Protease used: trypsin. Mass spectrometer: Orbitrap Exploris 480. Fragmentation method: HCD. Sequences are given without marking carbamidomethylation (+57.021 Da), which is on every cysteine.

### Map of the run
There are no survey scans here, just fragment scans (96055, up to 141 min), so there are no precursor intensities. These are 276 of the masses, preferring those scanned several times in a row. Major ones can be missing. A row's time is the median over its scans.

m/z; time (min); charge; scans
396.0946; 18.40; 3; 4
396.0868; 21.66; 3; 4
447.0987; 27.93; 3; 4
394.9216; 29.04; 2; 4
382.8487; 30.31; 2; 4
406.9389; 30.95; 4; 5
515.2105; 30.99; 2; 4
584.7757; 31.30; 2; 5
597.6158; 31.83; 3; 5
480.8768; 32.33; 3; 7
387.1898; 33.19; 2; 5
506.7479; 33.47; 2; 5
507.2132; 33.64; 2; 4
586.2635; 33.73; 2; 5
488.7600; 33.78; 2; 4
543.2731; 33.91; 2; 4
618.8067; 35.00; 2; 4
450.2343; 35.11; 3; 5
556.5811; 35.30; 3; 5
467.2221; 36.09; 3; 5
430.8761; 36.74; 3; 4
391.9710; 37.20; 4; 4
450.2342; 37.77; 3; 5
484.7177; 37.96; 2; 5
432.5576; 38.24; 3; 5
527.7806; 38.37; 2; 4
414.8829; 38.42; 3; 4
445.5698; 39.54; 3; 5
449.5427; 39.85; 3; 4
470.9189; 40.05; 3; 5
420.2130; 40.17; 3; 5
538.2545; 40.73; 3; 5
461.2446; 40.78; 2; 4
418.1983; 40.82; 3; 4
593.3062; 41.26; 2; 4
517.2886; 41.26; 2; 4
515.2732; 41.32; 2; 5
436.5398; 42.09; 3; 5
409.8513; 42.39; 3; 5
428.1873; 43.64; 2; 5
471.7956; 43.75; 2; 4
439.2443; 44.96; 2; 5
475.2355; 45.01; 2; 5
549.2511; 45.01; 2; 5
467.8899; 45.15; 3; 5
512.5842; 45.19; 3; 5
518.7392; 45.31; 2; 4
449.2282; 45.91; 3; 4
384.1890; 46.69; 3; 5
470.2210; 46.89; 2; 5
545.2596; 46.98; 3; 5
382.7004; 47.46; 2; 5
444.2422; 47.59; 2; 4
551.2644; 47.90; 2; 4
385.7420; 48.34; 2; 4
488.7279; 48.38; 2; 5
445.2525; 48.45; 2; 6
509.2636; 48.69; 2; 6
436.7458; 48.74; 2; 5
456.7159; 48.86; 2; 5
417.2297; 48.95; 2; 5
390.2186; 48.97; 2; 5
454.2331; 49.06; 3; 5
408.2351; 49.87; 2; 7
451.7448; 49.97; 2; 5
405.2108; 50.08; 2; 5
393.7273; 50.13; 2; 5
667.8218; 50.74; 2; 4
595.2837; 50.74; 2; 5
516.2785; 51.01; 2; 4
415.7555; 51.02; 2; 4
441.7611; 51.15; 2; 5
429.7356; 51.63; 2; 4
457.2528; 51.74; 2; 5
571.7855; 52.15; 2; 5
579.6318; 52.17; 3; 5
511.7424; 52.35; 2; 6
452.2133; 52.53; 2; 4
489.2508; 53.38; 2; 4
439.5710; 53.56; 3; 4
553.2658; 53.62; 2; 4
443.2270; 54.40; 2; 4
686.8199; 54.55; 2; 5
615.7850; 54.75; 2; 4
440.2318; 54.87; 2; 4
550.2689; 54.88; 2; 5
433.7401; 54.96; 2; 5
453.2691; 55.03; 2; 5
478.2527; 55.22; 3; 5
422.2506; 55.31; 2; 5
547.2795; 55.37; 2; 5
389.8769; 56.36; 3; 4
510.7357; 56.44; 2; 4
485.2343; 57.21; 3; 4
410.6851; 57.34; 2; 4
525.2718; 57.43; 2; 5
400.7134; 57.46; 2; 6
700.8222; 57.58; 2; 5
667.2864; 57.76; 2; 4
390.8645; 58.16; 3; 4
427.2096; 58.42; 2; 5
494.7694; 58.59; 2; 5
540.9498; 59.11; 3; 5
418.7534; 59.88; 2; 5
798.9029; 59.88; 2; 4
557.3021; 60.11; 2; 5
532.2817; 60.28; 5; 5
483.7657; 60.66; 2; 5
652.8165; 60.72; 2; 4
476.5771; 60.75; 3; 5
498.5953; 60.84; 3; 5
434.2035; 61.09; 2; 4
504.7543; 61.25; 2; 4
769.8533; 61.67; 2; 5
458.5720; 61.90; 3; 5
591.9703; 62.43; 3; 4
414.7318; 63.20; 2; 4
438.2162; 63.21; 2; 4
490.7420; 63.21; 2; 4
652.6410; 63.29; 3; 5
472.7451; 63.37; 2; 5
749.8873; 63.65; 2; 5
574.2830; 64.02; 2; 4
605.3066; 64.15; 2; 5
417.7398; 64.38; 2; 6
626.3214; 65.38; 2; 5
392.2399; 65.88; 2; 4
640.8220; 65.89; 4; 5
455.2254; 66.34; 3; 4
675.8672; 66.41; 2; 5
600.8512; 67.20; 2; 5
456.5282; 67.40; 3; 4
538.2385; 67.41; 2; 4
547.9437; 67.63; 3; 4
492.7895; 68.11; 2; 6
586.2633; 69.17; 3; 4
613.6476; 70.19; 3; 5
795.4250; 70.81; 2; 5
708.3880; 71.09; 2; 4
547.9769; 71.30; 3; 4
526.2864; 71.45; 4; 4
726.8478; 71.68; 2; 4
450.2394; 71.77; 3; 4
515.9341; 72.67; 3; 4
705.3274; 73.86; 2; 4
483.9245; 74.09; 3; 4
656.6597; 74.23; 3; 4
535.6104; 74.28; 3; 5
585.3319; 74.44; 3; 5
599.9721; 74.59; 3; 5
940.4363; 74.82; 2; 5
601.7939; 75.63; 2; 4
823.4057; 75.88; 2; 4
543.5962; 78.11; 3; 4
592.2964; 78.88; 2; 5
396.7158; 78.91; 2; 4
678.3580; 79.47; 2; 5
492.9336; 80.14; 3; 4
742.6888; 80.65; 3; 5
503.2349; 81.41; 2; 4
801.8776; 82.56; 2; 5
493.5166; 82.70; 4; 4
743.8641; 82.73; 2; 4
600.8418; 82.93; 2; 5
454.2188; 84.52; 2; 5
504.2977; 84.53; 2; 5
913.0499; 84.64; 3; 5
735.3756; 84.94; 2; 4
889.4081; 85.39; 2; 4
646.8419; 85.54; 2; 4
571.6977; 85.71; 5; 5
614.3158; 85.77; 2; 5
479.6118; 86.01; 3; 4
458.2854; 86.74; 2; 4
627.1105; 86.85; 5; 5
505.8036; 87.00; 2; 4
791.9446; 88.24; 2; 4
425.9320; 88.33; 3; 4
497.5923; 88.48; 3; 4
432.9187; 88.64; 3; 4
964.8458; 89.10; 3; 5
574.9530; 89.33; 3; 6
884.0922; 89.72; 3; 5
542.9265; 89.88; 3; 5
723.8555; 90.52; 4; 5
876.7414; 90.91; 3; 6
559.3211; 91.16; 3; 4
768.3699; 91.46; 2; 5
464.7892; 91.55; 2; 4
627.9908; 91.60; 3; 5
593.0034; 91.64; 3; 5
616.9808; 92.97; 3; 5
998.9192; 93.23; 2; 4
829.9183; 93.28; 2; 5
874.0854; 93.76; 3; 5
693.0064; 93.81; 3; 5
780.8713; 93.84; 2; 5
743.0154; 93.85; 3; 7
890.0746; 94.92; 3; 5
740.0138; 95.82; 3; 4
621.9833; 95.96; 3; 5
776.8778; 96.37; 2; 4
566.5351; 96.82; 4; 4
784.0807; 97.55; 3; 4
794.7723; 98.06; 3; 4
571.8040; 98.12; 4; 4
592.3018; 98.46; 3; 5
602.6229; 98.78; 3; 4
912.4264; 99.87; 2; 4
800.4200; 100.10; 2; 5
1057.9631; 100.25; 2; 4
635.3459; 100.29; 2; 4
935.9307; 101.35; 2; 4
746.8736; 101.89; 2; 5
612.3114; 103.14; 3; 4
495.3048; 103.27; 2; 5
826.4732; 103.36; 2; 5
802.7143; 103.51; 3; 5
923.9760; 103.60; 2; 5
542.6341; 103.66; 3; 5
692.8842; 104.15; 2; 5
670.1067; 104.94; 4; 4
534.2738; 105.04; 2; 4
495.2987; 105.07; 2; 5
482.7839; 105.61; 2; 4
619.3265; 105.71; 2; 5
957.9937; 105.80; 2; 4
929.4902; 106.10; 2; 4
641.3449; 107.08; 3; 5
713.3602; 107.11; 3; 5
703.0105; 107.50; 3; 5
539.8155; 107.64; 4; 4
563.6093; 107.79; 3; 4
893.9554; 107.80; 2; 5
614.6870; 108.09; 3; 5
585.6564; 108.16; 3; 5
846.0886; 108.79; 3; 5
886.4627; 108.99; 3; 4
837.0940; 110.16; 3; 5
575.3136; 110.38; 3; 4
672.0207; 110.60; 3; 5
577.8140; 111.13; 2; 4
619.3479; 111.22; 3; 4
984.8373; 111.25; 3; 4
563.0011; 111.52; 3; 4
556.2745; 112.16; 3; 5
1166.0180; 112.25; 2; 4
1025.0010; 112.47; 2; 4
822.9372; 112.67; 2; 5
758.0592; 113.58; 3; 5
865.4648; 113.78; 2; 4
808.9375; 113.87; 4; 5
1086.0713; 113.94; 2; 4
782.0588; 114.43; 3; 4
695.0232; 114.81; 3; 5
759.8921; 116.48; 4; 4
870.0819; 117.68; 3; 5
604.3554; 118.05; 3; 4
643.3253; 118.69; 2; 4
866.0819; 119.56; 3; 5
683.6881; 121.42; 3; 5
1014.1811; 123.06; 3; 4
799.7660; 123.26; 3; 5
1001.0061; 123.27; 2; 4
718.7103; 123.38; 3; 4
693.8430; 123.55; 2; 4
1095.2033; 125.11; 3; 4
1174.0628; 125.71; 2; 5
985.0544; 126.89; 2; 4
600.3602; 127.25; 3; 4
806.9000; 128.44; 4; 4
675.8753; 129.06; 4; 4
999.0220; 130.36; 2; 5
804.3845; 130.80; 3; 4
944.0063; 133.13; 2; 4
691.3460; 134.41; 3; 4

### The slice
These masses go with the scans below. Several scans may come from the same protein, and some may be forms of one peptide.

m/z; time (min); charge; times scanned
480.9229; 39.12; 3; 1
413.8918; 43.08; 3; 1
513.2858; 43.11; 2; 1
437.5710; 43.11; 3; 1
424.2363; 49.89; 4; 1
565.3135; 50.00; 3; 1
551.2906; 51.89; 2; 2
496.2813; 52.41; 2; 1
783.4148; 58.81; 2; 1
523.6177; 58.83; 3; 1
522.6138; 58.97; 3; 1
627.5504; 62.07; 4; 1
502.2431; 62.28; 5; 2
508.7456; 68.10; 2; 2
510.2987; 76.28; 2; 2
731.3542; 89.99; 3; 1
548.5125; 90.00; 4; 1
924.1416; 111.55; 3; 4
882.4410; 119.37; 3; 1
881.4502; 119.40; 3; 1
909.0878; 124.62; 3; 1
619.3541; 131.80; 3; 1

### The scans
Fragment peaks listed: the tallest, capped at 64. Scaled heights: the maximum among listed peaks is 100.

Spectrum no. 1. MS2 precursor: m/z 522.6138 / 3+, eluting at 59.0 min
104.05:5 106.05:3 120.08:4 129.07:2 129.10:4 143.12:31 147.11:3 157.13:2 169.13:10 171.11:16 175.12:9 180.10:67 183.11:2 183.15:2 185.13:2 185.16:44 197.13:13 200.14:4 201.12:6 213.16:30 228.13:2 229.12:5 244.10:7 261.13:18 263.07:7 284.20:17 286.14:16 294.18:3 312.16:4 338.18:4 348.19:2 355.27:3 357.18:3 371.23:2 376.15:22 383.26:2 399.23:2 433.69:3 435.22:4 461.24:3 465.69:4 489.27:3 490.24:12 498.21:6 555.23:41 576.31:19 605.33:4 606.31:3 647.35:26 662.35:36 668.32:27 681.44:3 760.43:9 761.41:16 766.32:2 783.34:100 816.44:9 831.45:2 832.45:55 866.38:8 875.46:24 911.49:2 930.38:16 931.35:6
Top candidate: AGGEVVEGADPAKLPR - 60%
Source protein: Aminopeptidase (RL3284, Q1ME54, Rhizobium johnstonii), if the peptide is right
Assigned peaks: 129.07: b_2; 175.12: y_1; 681.44: y_6
Probably co-isolated: LM[+15.9949]DIGCYR [z=2] - 261.13: b_2; 338.18: y_2; 376.15: b_3; 498.21: y_3; 555.23: y_4; 668.32: y_5; 783.34: y_6; 930.38: y_7

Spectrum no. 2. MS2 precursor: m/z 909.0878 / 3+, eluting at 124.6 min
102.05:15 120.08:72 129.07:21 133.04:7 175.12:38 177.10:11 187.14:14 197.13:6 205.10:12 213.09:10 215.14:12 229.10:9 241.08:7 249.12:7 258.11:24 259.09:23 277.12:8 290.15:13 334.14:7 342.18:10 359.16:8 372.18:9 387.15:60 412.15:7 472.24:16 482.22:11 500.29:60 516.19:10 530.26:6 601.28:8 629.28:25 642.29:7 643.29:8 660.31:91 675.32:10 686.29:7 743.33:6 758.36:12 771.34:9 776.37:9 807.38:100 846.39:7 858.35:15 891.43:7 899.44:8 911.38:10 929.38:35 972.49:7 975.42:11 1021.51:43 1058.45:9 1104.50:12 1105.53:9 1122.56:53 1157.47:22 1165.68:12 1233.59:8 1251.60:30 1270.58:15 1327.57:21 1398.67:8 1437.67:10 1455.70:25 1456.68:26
Top candidate: GAEEIEGGDAPMLGFETLTFCPIDR - 99%
Source protein: Aminopeptidase (RL3284, Q1ME54, Rhizobium johnstonii)
Assigned peaks: 102.05: imm E; 120.08: imm F; 129.07: b_2; 133.04: imm C(cam); 175.12: y_1; 177.10: internal GF-CO; 187.14: internal TL-CO; 197.13: internal TL-H2O; 205.10: internal GF; 215.14: internal TL; 229.10: internal PM; 241.08: internal EE-H2O; 249.12: internal TF; 258.11: b_3; 259.09: internal EE; 277.12: internal FE; 290.15: y_2; 334.14: internal GFE; 342.18: internal PML; 372.18: internal EEI; 387.15: b_4; 482.22: b_5-H2O; 601.28: a_6; 629.28: b_6; 642.29: y_5-H2O; 643.29: y_5-NH3; 660.31: y_5; 675.32: internal PMLGFE; 686.29: b_7; 743.33: b_8; 776.37: y_13-NH3++; 807.38: y_6; 858.35: b_9; 911.38: b_10-H2O; 929.38: b_10; 1021.51: y_8; 1104.50: y_20-H2O++; 1105.53: y_9-NH3; 1122.56: y_9; 1157.47: b_12; 1233.59: y_10-H2O; 1251.60: y_10; 1270.58: b_13; 1327.57: b_14; 1398.67: y_11; 1437.67: y_12-H2O; 1455.70: y_12

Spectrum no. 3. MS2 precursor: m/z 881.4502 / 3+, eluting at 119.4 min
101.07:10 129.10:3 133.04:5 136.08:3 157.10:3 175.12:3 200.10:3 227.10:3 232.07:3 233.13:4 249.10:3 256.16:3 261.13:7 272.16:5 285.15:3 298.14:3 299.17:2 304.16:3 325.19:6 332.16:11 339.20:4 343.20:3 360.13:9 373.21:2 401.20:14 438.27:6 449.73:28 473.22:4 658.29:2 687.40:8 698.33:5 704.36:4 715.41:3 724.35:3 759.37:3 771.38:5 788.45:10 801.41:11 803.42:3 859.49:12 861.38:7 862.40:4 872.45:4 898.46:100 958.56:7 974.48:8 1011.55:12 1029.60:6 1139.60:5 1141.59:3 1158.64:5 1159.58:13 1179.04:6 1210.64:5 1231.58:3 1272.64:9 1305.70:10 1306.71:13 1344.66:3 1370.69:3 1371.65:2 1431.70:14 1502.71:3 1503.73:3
Top candidate: TGIEPEAYLGQICAQLPPSALEER - 90%
Source protein: Aminopeptidase (RL3284, Q1ME54, Rhizobium johnstonii)
Assigned peaks: 101.07: imm Q; 133.04: imm C(cam); 136.08: imm Y; 175.12: y_1; 200.10: internal AQ; 227.10: internal EP; 232.07: internal CA; 272.16: b_3; 298.14: internal PEA; 299.17: internal LGQ; 304.16: y_2; 339.20: internal QLP; 360.13: internal CAQ; 373.21: a_4; 401.20: b_4; 449.73: y_8++; 473.22: internal QICA; 698.33: b_7; 704.36: y_6; 801.41: y_7; 898.46: y_8; 974.48: b_9; 1011.55: y_9; 1139.60: y_10; 1210.64: y_11; 1272.64: b_12; 1370.69: y_12
Probably co-isolated: GVVSIFEAVATPTAALSK [z=2] - 157.10: b_2; 256.16: b_3; 343.20: b_4; 687.40: y_7; 788.45: y_8; 803.42: b_8; 859.49: y_9; 958.56: y_10; 1029.60: y_11; 1158.64: y_12; 1305.70: y_13

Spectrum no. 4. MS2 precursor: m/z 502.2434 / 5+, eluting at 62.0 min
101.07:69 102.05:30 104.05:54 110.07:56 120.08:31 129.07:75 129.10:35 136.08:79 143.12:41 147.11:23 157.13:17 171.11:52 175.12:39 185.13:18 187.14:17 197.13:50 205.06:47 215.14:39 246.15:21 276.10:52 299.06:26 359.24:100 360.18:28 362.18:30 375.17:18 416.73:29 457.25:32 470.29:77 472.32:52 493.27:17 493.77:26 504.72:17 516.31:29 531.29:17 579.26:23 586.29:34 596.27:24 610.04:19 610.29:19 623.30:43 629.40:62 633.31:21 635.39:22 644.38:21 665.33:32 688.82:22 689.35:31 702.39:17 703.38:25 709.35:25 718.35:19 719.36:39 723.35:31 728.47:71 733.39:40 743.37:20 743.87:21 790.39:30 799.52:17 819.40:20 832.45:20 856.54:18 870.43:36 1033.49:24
Top candidate: AGADFAHGTGHGVGSYLSVHEGPQR - 90%
Source protein: Aminopeptidase (RL3284, Q1ME54, Rhizobium johnstonii)
Assigned peaks: 101.07: a_2; 102.05: imm E; 110.07: imm H; 120.08: imm F; 129.07: b_2; 136.08: imm Y; 175.12: y_1; 362.18: y_6++; 457.25: y_4; 586.29: y_5; 665.33: y_12++; 723.35: y_6; 743.37: y_14++; 743.87: y_14++ 13C

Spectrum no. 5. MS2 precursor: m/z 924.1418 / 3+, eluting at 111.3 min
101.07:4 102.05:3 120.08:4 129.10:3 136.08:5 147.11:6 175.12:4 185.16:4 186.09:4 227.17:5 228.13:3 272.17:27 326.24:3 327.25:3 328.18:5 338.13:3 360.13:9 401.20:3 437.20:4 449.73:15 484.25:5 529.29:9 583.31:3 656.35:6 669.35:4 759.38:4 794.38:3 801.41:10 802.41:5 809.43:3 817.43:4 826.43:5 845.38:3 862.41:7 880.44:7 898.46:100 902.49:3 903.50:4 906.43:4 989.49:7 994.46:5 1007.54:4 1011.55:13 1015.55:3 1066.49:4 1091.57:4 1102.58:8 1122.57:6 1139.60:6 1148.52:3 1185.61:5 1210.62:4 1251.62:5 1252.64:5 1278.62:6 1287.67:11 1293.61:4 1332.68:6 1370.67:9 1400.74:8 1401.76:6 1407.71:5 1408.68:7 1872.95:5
Relative to scan 3, this peptide measures about 128.07 Da heavier. Shared peaks include scan 3's y_1, y_7, y_8, y_8++, y_9, y_10 and y_12. Shifted by that mass: that scan's b_9 to 1102.58 (b_10 here), b_12 to 1400.74 (b_13 here).
Top candidate: KTGIEPEAYLGQICAQLPPSALEER - 90%
Source protein: Aminopeptidase (RL3284, Q1ME54, Rhizobium johnstonii)
Assigned peaks: 101.07: imm Q; 102.05: imm E; 136.08: imm Y; 175.12: y_1; 186.09: internal GQ; 360.13: internal CAQ; 401.20: y_7++; 449.73: y_8++; 529.29: b_5; 801.41: y_7; 826.43: b_8; 880.44: b_16++; 898.46: y_8; 989.49: b_9; 1011.55: y_9; 1102.58: b_10; 1122.57: y_10-NH3; 1139.60: y_10; 1287.67: b_12; 1370.67: y_12; 1400.74: b_13; 1872.95: b_17

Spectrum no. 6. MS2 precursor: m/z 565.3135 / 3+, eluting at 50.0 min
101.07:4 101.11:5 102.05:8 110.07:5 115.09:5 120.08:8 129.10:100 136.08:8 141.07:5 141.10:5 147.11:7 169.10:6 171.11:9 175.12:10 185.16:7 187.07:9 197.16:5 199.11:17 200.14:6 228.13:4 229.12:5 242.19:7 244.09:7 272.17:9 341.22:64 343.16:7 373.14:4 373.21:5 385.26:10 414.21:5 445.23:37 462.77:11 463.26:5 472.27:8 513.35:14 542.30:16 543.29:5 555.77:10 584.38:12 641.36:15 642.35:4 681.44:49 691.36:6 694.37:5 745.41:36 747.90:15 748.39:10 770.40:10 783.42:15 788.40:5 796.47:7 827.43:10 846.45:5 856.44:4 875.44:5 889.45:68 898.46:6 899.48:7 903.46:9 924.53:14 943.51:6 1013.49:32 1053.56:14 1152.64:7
Top candidate: KAGGEVVEGADPAKLPR - 99%
Source protein: Aminopeptidase (RL3284, Q1ME54, Rhizobium johnstonii)
Assigned peaks: 101.11: a_1; 102.05: imm E; 120.08: b_3-H2O++; 141.10: internal PA-CO; 169.10: internal PA; 175.12: y_1; 187.07: internal GE; 200.14: b_2; 229.12: internal EV; 242.19: internal KL; 244.09: internal GGE; 272.17: y_2; 341.22: y_6++; 343.16: internal GGEV; 373.14: internal EGAD; 385.26: y_3; 462.77: y_9++; 513.35: y_4; 542.30: b_6; 555.77: b_12++; 584.38: y_5; 641.36: b_7; 681.44: y_6; 747.90: y_15++; 770.40: b_8; 783.42: y_16++; 796.47: y_7; 827.43: b_9; 898.46: b_10; 924.53: y_9; 1013.49: b_11; 1053.56: y_10; 1152.64: y_11

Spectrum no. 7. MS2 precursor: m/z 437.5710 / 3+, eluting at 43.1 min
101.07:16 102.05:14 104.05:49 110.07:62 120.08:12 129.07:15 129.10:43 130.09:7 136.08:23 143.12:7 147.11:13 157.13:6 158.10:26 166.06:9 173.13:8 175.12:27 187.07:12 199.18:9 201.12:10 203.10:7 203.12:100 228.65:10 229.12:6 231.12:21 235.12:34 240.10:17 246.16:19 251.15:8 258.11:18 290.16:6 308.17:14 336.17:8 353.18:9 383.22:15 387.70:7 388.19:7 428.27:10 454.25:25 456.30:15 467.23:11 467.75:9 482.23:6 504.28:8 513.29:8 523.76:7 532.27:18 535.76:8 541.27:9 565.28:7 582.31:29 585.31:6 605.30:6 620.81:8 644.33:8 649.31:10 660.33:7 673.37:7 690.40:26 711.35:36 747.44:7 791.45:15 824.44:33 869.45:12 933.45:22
Top candidate: ADVPHTPHPLAR - 99%
Source protein: Aminopeptidase (RL3284, Q1ME54, Rhizobium johnstonii)
Assigned peaks: 110.07: imm H; 175.12: y_1; 187.07: b_2; 228.65: y_4++; 246.16: y_2; 456.30: y_4; 504.28: y_9-H2O++; 513.29: y_9++; 673.37: y_6-NH3; 690.40: y_6; 791.45: y_7

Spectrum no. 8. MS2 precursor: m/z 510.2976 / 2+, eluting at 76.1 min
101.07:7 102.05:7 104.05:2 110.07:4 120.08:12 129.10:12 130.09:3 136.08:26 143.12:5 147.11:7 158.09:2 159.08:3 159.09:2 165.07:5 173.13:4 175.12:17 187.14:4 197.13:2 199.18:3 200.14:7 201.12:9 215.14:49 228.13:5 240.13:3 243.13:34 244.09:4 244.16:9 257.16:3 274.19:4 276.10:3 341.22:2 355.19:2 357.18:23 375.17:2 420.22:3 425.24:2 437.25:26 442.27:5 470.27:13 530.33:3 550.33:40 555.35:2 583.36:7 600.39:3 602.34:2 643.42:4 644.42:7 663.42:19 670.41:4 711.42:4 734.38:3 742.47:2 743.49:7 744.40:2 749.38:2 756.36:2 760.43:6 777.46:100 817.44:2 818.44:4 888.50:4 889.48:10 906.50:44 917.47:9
Top candidate: IENLIYVR - 99%
Source protein: Aminopeptidase (RL3284, Q1ME54, Rhizobium johnstonii)
Assigned peaks: 102.05: imm E; 136.08: imm Y; 158.09: y_1-NH3; 175.12: y_1; 200.14: internal NL-CO; 215.14: a_2; 228.13: internal NL; 243.13: b_2; 244.09: internal EN; 257.16: y_2-NH3; 274.19: y_2; 341.22: internal NLI; 357.18: b_3; 437.25: y_3; 550.33: y_4; 663.42: y_5; 760.43: y_6-NH3; 777.46: y_6; 888.50: y_7-H2O; 889.48: y_7-NH3; 906.50: y_7
Probably co-isolated: RAEILQM[+15.9949]ALLEPK [z=3] - 147.11: y_1; 244.16: y_2; 583.36: b_5; 670.41: y_6; 711.42: b_6; 817.44: y_7

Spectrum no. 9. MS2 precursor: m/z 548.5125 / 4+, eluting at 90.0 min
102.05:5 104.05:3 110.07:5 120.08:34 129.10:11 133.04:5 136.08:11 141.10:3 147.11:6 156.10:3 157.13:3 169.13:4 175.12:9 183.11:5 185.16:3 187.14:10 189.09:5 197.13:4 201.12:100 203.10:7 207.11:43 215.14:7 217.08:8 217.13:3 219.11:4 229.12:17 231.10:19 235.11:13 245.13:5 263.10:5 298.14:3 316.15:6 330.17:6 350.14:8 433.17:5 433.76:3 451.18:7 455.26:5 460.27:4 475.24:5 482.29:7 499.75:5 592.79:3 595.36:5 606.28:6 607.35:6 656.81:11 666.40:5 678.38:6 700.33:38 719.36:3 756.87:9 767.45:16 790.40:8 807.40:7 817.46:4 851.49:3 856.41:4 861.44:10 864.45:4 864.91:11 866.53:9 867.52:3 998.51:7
Top candidate: DISFDTISGAGEHAAIMHYR - 99%
Source protein: Aminopeptidase (RL3284, Q1ME54, Rhizobium johnstonii)
Assigned peaks: 102.05: imm E; 104.05: imm M; 110.07: imm H; 120.08: imm F; 136.08: imm Y; 175.12: y_1; 187.14: internal TI-CO; 189.09: internal DT-CO; 197.13: internal TI-H2O; 201.12: a_2; 207.11: internal SF-CO; 215.14: internal TI; 217.08: internal DT; 229.12: b_2; 235.11: internal SF; 263.10: internal FD; 298.14: b_3-H2O; 316.15: b_3; 330.17: internal DTI; 350.14: internal SFD; 451.18: internal SFDT; 475.24: y_3; 499.75: y_8++; 592.79: y_10++; 606.28: y_4; 656.81: y_12++; 700.33: y_13++; 719.36: y_5; 756.87: y_14++; 790.40: y_6; 807.40: y_15++; 861.44: y_7; 864.91: y_16++

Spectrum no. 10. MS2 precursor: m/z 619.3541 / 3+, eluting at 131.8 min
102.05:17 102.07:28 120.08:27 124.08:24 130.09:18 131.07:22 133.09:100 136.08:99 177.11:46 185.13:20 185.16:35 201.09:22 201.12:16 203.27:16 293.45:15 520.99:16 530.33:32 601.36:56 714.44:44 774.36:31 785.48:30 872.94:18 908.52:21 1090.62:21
Top candidate: VLIDPDIAAYALAEIIR - 90%
Source protein: Aminopeptidase (RL3284, Q1ME54, Rhizobium johnstonii)
Assigned peaks: 102.05: imm E; 136.08: imm Y; 185.13: internal IA; 185.16: a_2; 201.09: internal AE; 530.33: y_4; 601.36: y_5; 714.44: y_6; 785.48: y_7; 1090.62: y_10

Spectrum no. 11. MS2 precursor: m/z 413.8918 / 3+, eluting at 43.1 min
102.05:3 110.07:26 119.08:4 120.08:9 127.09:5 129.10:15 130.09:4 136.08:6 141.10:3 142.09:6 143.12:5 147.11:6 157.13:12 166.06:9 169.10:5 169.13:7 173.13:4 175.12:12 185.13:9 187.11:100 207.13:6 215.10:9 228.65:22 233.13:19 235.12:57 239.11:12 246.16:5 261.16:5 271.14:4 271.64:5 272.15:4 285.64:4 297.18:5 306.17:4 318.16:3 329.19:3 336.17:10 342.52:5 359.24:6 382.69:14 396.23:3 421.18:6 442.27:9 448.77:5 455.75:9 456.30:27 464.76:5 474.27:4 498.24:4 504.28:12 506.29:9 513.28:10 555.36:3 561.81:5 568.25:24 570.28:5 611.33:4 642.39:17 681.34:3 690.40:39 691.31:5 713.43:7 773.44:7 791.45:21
Relative to scan 7, the neutral mass is about 71.04 Da lighter. The peaks in common include scan 7's y_1, y_2, y_4, y_4++, y_6, y_7 and y_9++.
Top candidate: DVPHTPHPLAR - 99%
Source protein: Aminopeptidase (RL3284, Q1ME54, Rhizobium johnstonii)
Assigned peaks: 110.07: imm H; 157.13: internal LA-CO; 175.12: y_1; 185.13: internal LA; 187.11: a_2; 207.13: internal PH-CO; 215.10: b_2; 228.65: y_4++; 235.12: internal PH; 239.11: internal HT; 246.16: y_2; 297.18: y_5++; 318.16: internal PHT-H2O; 336.17: internal PHT; 342.52: y_9+++; 359.24: y_3; 396.23: y_7++; 455.75: y_8-H2O++; 456.30: y_4; 464.76: y_8++; 504.28: y_9-H2O++; 513.28: y_9++; 570.28: internal PHTPH; 690.40: y_6; 773.44: y_7-H2O; 791.45: y_7

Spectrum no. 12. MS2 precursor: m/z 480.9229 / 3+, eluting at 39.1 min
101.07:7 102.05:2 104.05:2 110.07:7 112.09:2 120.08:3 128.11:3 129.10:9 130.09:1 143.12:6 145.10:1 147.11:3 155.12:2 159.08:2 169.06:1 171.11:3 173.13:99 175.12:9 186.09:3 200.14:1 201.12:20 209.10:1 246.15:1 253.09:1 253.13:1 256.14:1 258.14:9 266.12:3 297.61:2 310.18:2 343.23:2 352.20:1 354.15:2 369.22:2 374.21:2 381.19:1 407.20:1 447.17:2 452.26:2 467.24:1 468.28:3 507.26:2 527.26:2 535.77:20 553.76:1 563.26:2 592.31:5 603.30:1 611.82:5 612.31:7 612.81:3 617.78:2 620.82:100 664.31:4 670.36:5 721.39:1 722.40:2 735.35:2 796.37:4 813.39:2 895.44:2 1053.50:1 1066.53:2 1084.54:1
Top candidate: TVGIGTVSEEHRR - 99%
Source protein: Aminopeptidase (RL3284, Q1ME54, Rhizobium johnstonii)
Assigned peaks: 102.05: imm E; 110.07: imm H; 112.09: imm R-NH3; 143.12: internal GI-CO; 159.08: internal GT; 171.11: internal GI; 173.13: a_2; 175.12: y_1; 201.12: b_2; 258.14: b_3; 407.20: y_6++; 468.28: y_3; 507.26: y_8++; 527.26: y_9-NH3++; 535.77: y_9++; 592.31: y_10++; 611.82: y_11-H2O++; 612.31: y_11-NH3++; 620.82: y_11++; 670.36: y_12++; 796.37: y_6-NH3; 813.39: y_6; 895.44: y_7-NH3; 1053.50: y_9-NH3

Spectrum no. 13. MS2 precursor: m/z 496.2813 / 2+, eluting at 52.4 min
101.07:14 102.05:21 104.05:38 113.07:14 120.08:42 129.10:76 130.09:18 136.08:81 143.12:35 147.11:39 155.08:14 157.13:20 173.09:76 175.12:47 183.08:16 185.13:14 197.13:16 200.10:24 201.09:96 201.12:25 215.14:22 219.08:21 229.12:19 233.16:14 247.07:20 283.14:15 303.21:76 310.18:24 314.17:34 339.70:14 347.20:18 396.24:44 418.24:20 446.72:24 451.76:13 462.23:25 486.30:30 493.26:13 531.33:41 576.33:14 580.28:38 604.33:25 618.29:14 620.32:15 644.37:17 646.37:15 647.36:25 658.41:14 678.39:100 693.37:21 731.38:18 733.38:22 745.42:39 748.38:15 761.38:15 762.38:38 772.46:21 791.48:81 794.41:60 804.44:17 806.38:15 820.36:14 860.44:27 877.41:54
Top candidate: AELFLDKR - 50%; else AEIFLDKR - 50%
Leucine and isoleucine cannot be told apart here.
Source protein: Aminopeptidase (RL3284, Q1ME54, Rhizobium johnstonii)
Assigned peaks (top candidate): 102.05: imm E; 120.08: imm F; 173.09: a_2; 175.12: y_1; 183.08: b_2-H2O; 201.09: b_2; 303.21: y_2; 314.17: b_3; 339.70: y_5++; 396.24: y_6++; 418.24: y_3; 451.76: y_7-H2O++; 678.39: y_5; 791.48: y_6
Probably co-isolated: AQTLSFNGR [z=2] - 200.10: b_2; 580.28: y_5; 693.37: y_6; 762.38: b_7; 794.41: y_7

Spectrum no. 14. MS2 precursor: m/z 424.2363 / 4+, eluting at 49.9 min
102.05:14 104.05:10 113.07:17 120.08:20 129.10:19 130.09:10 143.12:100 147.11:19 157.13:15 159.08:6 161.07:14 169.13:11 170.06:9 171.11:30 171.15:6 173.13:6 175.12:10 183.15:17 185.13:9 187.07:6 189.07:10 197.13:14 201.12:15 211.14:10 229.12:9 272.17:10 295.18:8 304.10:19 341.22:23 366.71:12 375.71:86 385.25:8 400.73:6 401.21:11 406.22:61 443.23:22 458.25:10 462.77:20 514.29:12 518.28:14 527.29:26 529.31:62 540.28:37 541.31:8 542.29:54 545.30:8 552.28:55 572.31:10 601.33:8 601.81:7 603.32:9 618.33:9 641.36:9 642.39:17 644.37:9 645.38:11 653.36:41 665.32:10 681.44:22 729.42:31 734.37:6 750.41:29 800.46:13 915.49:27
Same neutral mass as scan 6, at another charge and at about the same time. Recurring here: scan 6's b_6, b_7, y_2, y_3, y_6, y_6++ and y_9++.
Top candidate: KAGGEVVEGADPAKLPR - 99%
Source protein: Aminopeptidase (RL3284, Q1ME54, Rhizobium johnstonii)
Assigned peaks: 102.05: imm E; 120.08: b_3-H2O++; 272.17: y_2; 341.22: y_6++; 385.25: y_3; 443.23: b_5; 462.77: y_9++; 514.29: a_6; 518.28: y_10-H2O++; 527.29: y_10++; 542.29: b_6; 641.36: b_7; 681.44: y_6
Probably co-isolated: AVGMDASLPERK [z=3] - 147.11: y_1; 171.11: b_2; 529.31: y_4; 642.39: y_5; 729.42: y_6; 800.46: y_7; 915.49: y_8

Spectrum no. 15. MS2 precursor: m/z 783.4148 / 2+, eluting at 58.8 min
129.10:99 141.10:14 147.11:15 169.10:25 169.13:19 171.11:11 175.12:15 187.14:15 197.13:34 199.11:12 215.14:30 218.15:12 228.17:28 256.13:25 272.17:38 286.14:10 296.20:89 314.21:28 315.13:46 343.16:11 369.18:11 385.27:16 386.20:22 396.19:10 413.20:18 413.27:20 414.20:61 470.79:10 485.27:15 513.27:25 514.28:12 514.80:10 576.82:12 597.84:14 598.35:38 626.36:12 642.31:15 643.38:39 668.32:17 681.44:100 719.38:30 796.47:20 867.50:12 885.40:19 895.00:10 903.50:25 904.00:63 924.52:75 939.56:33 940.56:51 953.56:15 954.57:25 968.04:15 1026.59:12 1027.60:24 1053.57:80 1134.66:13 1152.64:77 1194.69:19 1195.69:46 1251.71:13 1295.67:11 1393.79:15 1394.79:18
Compared with scan 14, the neutral mass is about 128.10 Da lighter. Shared peaks include scan 14's y_2 and y_6. Moved by the same mass: scan 14's b_5 to 315.13 (b_4 here), b_6 to 414.20 (b_5 here), b_7 to 513.27 (b_6 here).
Top candidate: AGGEVVEGADPAKLPR - 99%
Source protein: Aminopeptidase (RL3284, Q1ME54, Rhizobium johnstonii)
Assigned peaks: 175.12: y_1; 272.17: y_2; 286.14: internal GEV; 315.13: b_4; 343.16: internal GGEV; 386.20: a_5; 396.19: b_5-H2O; 414.20: b_5; 485.27: a_6; 513.27: b_6; 576.82: y_11++; 626.36: y_12++; 642.31: b_7; 681.44: y_6; 719.38: y_14++; 796.47: y_7; 867.50: y_8; 885.40: b_10; 924.52: y_9; 1053.57: y_10; 1152.64: y_11; 1251.71: y_12

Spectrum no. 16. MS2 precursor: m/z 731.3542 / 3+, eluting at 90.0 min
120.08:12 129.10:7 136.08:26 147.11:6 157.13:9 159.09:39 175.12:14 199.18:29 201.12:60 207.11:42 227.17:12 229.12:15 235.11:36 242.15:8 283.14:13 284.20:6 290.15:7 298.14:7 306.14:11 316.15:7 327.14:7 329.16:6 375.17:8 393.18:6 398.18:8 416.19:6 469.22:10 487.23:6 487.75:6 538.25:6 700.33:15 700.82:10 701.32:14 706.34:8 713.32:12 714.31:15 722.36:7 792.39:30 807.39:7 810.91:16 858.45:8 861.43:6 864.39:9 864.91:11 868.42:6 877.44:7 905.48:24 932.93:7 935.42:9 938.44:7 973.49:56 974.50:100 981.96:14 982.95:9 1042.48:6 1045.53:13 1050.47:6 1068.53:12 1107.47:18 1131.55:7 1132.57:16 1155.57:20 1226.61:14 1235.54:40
Top candidate: DISFDTISGAGEHAAIMHYR via the M+1 peak - 90%
Source protein: Aminopeptidase (RL3284, Q1ME54, Rhizobium johnstonii)
Assigned peaks: 120.08: imm F; 136.08: imm Y; 175.12: y_1; 201.12: a_2; 229.12: b_2; 298.14: b_3-H2O; 316.15: b_3; 700.33: y_13++; 701.32: b_14++; 807.39: y_15++; 861.43: y_7; 864.91: y_16++; 938.44: y_17++; 981.96: y_18++

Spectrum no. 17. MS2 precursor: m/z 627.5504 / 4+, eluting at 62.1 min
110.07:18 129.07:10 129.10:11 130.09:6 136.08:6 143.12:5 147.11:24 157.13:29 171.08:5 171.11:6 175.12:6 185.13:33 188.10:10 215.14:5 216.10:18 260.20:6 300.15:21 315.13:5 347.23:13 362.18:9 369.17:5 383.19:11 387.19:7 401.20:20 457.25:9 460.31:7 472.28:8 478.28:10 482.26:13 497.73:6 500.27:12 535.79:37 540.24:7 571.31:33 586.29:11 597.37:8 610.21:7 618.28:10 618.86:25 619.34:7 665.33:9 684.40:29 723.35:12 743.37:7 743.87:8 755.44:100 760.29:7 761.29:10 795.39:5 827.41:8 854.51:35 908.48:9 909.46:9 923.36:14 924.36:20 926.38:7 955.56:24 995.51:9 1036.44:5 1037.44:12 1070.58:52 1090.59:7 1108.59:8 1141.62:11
The same neutral mass as scan 4, at another charge and at about the same time. Recurring here: scan 4's b_2, y_1, y_4, y_5, y_6, y_6++, y_12++ and y_14++.
Top candidate: AGADFAHGTGHGVGSYLSVHEGPQR - 90%
Source protein: Aminopeptidase (RL3284, Q1ME54, Rhizobium johnstonii)
Assigned peaks: 110.07: imm H; 129.07: b_2; 136.08: imm Y; 175.12: y_1; 315.13: b_4; 362.18: y_6++; 457.25: y_4; 540.24: b_12++; 586.29: y_5; 618.28: b_14++; 665.33: y_12++; 723.35: y_6; 743.37: y_14++; 743.87: y_14++ 13C; 909.46: y_8
Probably co-isolated: LADTVASHLSIK [z=2] - 147.11: y_1; 185.13: b_2; 260.20: y_2; 300.15: b_3; 347.23: y_3; 401.20: b_4; 460.31: y_4; 500.27: b_5; 571.31: b_6; 597.37: y_5; 684.40: y_6; 755.44: y_7; 795.39: b_8; 854.51: y_8; 908.48: b_9; 955.56: y_9; 995.51: b_10; 1070.58: y_10; 1108.59: b_11; 1141.62: y_11

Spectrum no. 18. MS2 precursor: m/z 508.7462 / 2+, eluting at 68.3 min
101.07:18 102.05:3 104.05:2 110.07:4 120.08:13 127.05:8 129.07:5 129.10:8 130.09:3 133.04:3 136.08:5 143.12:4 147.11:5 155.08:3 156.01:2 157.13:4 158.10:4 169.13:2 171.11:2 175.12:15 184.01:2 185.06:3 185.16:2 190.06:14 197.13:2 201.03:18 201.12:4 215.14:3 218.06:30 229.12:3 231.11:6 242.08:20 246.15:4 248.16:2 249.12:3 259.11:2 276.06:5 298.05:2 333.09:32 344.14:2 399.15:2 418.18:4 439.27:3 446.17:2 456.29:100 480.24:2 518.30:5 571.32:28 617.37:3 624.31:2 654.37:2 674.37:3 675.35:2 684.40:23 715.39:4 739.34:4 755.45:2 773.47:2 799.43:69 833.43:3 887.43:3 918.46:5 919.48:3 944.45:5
Top candidate: GCDLDPLAR - 99%
Source protein: Aminopeptidase (RL3284, Q1ME54, Rhizobium johnstonii)
Assigned peaks: 133.04: imm C(cam); 175.12: y_1; 190.06: a_2; 201.12: internal DL-CO; 218.06: b_2; 229.12: internal DL; 246.15: y_2; 276.06: internal CD; 333.09: b_3; 344.14: internal DLD; 418.18: a_4; 439.27: y_4-NH3; 446.17: b_4; 456.29: y_4; 480.24: y_8++; 571.32: y_5; 684.40: y_6; 799.43: y_7

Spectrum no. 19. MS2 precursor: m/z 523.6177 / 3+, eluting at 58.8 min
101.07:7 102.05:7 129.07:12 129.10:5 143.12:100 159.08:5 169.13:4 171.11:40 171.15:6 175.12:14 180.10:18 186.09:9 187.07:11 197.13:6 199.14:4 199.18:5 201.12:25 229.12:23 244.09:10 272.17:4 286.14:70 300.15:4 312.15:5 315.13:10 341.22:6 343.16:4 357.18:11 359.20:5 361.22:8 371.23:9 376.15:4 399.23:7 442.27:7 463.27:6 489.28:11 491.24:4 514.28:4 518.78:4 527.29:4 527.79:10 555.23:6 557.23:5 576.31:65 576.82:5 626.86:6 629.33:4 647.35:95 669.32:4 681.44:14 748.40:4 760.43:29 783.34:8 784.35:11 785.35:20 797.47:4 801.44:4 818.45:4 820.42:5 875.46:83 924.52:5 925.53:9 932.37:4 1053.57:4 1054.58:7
Top candidate: AGGEVVEGADPAKLPR via the M+3 peak - 90%
Source protein: Aminopeptidase (RL3284, Q1ME54, Rhizobium johnstonii)
Assigned peaks: 101.07: a_2; 102.05: imm E; 129.07: b_2; 175.12: y_1; 186.09: b_3; 272.17: y_2; 315.13: b_4; 341.22: y_6++; 527.29: y_10++; 527.79: y_10++ 13C; 576.82: y_11++; 681.44: y_6; 924.52: y_9; 925.53: y_9 13C; 1053.57: y_10; 1054.58: y_10 13C

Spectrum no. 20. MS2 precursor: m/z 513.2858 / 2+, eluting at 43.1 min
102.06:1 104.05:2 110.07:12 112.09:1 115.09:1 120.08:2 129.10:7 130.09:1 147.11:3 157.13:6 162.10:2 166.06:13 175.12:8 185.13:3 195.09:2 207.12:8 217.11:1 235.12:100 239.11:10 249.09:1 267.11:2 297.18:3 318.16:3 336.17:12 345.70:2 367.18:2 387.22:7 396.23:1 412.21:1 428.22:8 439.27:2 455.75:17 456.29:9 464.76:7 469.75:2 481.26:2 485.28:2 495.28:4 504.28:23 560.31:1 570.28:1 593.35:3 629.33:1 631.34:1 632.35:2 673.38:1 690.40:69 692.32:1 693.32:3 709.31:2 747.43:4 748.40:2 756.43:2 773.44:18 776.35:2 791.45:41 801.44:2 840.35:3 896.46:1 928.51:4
Compared with scan 11, this peptide measures about 214.10 Da lighter. The peaks in common include that scan's y_1, y_4, y_5++, y_6, y_7, y_7++ and y_8++.
Top candidate: PHTPHPLAR - 99%
Source protein: Aminopeptidase (RL3284, Q1ME54, Rhizobium johnstonii)
Assigned peaks: 110.07: imm H; 112.09: imm R-NH3; 157.13: internal LA-CO; 175.12: y_1; 185.13: internal LA; 207.12: a_2; 217.11: b_2-H2O; 235.12: b_2; 239.11: internal HT; 297.18: y_5++; 318.16: b_3-H2O; 336.17: b_3; 345.70: y_6++; 387.22: y_7-H2O++; 396.23: y_7++; 439.27: y_4-NH3; 455.75: y_8-H2O++; 456.29: y_4; 464.76: y_8++; 504.28: precursor-H2O++; 570.28: b_5; 593.35: y_5; 673.38: y_6-NH3; 690.40: y_6; 773.44: y_7-H2O; 791.45: y_7; 928.51: y_8

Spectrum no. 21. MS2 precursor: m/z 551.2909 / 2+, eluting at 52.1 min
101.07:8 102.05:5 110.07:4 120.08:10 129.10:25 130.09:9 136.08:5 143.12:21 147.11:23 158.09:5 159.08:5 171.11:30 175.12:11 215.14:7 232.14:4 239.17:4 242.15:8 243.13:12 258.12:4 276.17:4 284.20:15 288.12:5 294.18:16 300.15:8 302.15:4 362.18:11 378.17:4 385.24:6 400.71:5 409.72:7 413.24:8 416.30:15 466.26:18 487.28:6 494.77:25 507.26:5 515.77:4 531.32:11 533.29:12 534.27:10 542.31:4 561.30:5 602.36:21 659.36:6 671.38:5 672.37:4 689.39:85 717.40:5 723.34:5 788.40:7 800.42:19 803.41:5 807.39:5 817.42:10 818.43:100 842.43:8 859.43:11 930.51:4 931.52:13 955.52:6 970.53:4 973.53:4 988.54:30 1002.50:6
Top candidate: AGLAEHVEFK via the M+1 peak - 85%
Assigned peaks: 101.07: a_2; 102.05: imm E; 110.07: imm H; 120.08: imm F; 129.10: y_1-H2O; 130.09: y_1-NH3; 147.11: y_1; 242.15: b_3; 276.17: y_2-H2O; 294.18: y_2; 788.40: y_6; 807.39: b_8; 859.43: y_7
Probably co-isolated: LGIESADRLK [z=2] - 171.11: b_2; 284.20: b_3; 413.24: b_4; 416.30: y_3; 531.32: y_4; 602.36: y_5; 689.39: y_6; 818.43: y_7; 842.43: b_8; 931.52: y_8; 955.52: b_9; 988.54: y_9

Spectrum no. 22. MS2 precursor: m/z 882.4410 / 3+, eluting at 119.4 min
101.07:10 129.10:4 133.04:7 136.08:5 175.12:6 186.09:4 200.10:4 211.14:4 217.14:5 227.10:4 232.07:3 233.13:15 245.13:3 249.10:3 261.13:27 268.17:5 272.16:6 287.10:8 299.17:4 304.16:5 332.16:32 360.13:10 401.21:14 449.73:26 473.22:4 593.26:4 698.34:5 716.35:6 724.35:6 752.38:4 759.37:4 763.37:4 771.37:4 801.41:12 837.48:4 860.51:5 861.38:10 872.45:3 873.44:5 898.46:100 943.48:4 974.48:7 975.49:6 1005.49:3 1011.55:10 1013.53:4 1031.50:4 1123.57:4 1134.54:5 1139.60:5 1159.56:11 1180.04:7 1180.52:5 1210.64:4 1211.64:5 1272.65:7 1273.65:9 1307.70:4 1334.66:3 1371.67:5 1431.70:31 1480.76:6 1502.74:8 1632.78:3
Top candidate: TGIEPEAYLGQICAQLPPSALEER via the M+3 peak - 80%; else TGIEPEAYLGQICAQ[+0.9840]LPPSALEER via the M+2 peak - 15%
Either deamidation, or the instrument picked a heavier isotope.
Source protein: Aminopeptidase (RL3284, Q1ME54, Rhizobium johnstonii)
Assigned peaks (top candidate): 101.07: imm Q; 133.04: imm C(cam); 136.08: imm Y; 175.12: y_1; 186.09: internal GQ; 200.10: internal AQ; 211.14: internal LP; 227.10: internal EP; 232.07: internal CA; 272.16: b_3; 299.17: internal LGQ; 304.16: y_2; 360.13: internal CAQ; 401.21: b_4; 449.73: y_8++; 473.22: internal QICA; 698.34: b_7; 801.41: y_7; 898.46: y_8; 974.48: b_9; 1011.55: y_9; 1031.50: b_10; 1139.60: y_10; 1159.56: b_11; 1210.64: y_11; 1211.64: y_11 13C; 1272.65: b_12

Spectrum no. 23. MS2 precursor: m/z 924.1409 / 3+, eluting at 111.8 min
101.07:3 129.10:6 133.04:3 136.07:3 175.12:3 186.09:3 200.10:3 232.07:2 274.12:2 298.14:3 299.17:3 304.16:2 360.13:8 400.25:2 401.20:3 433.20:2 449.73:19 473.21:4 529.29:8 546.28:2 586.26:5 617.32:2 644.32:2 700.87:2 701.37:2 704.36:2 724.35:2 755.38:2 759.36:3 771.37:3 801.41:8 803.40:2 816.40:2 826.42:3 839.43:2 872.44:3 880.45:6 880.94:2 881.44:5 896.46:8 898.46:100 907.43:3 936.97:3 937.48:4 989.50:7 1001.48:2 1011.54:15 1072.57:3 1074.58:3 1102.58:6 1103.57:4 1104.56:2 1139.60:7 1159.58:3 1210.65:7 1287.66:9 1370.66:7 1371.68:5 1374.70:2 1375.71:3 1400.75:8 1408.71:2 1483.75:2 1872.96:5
Same precursor as scan 5 and at about the same time. Shared peaks include scan 5's y_1, y_7, y_7++, y_8, y_8++, y_9, y_10 and y_12.
Top candidate: KTGIEPEAYLGQICAQLPPSALEER - 99%
Source protein: Aminopeptidase (RL3284, Q1ME54, Rhizobium johnstonii)
Assigned peaks: 101.07: imm Q; 133.04: imm C(cam); 136.07: imm Y; 175.12: y_1; 186.09: internal GQ; 200.10: internal AQ; 232.07: internal CA; 274.12: internal IC; 298.14: internal PEA; 299.17: internal LGQ; 304.16: y_2; 360.13: internal CAQ; 400.25: b_4; 401.20: y_7++; 433.20: y_3; 449.73: y_8++; 473.21: internal QICA; 529.29: b_5; 546.28: y_4; 617.32: y_5; 644.32: b_12++; 700.87: b_13++; 701.37: b_13++ 13C; 704.36: y_6; 755.38: b_7; 801.41: y_7; 816.40: b_15++; 826.42: b_8; 880.45: b_16++; 881.44: y_8-NH3; 898.46: y_8; 936.97: b_17++; 989.50: b_9; 1011.54: y_9; 1074.58: a_10; 1102.58: b_10; 1104.56: b_21-NH3++; 1139.60: y_10; 1159.58: b_11; 1210.65: y_11; 1287.66: b_12; 1370.66: y_12; 1400.75: b_13; 1483.75: y_13; 1872.96: b_17

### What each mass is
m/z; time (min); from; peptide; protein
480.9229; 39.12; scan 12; TVGIGTVSEEHRR; Aminopeptidase (Q1ME54)
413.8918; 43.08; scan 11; DVPHTPHPLAR; Aminopeptidase (Q1ME54)
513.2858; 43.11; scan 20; PHTPHPLAR; Aminopeptidase (Q1ME54)
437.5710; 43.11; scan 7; ADVPHTPHPLAR; Aminopeptidase (Q1ME54)
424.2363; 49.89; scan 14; KAGGEVVEGADPAKLPR; Aminopeptidase (Q1ME54)
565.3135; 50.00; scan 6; KAGGEVVEGADPAKLPR; Aminopeptidase (Q1ME54)
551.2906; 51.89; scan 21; AGLAEHVEFK via the M+1 peak; -
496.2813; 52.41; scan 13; AELFLDKR (I or L uncertain); Aminopeptidase (Q1ME54)
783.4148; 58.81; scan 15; AGGEVVEGADPAKLPR; Aminopeptidase (Q1ME54)
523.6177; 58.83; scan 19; AGGEVVEGADPAKLPR via the M+3 peak; Aminopeptidase (Q1ME54)
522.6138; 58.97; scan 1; AGGEVVEGADPAKLPR (uncertain); Aminopeptidase (Q1ME54), if the peptide is right
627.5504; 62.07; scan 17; AGADFAHGTGHGVGSYLSVHEGPQR; Aminopeptidase (Q1ME54)
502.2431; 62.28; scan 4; AGADFAHGTGHGVGSYLSVHEGPQR; Aminopeptidase (Q1ME54)
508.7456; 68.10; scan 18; GCDLDPLAR; Aminopeptidase (Q1ME54)
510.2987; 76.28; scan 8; IENLIYVR; Aminopeptidase (Q1ME54)
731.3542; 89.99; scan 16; DISFDTISGAGEHAAIMHYR via the M+1 peak; Aminopeptidase (Q1ME54)
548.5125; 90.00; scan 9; DISFDTISGAGEHAAIMHYR; Aminopeptidase (Q1ME54)
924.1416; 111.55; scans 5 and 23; KTGIEPEAYLGQICAQLPPSALEER; Aminopeptidase (Q1ME54)
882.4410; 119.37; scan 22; TGIEPEAYLGQICAQLPPSALEER via the M+3 peak (uncertain); Aminopeptidase (Q1ME54)
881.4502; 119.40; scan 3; TGIEPEAYLGQICAQLPPSALEER; Aminopeptidase (Q1ME54)
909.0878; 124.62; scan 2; GAEEIEGGDAPMLGFETLTFCPIDR; Aminopeptidase (Q1ME54)
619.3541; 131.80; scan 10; VLIDPDIAAYALAEIIR; Aminopeptidase (Q1ME54)

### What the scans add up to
- Scans 2, 3, 4, 5, 6, 7, 8, 9, 10, 11, 12, 13, 14, 15, 16, 17, 18, 19, 20, 22 and 23: 15 peptides of Aminopeptidase (RL3284, Q1ME54, Rhizobium johnstonii). These scans cover residues 215-226, 235-267, 278-311, 374-393, 426-438, 461-469, 475-499 and 530-562 of its 611 residues. Scan 1 may belong here too.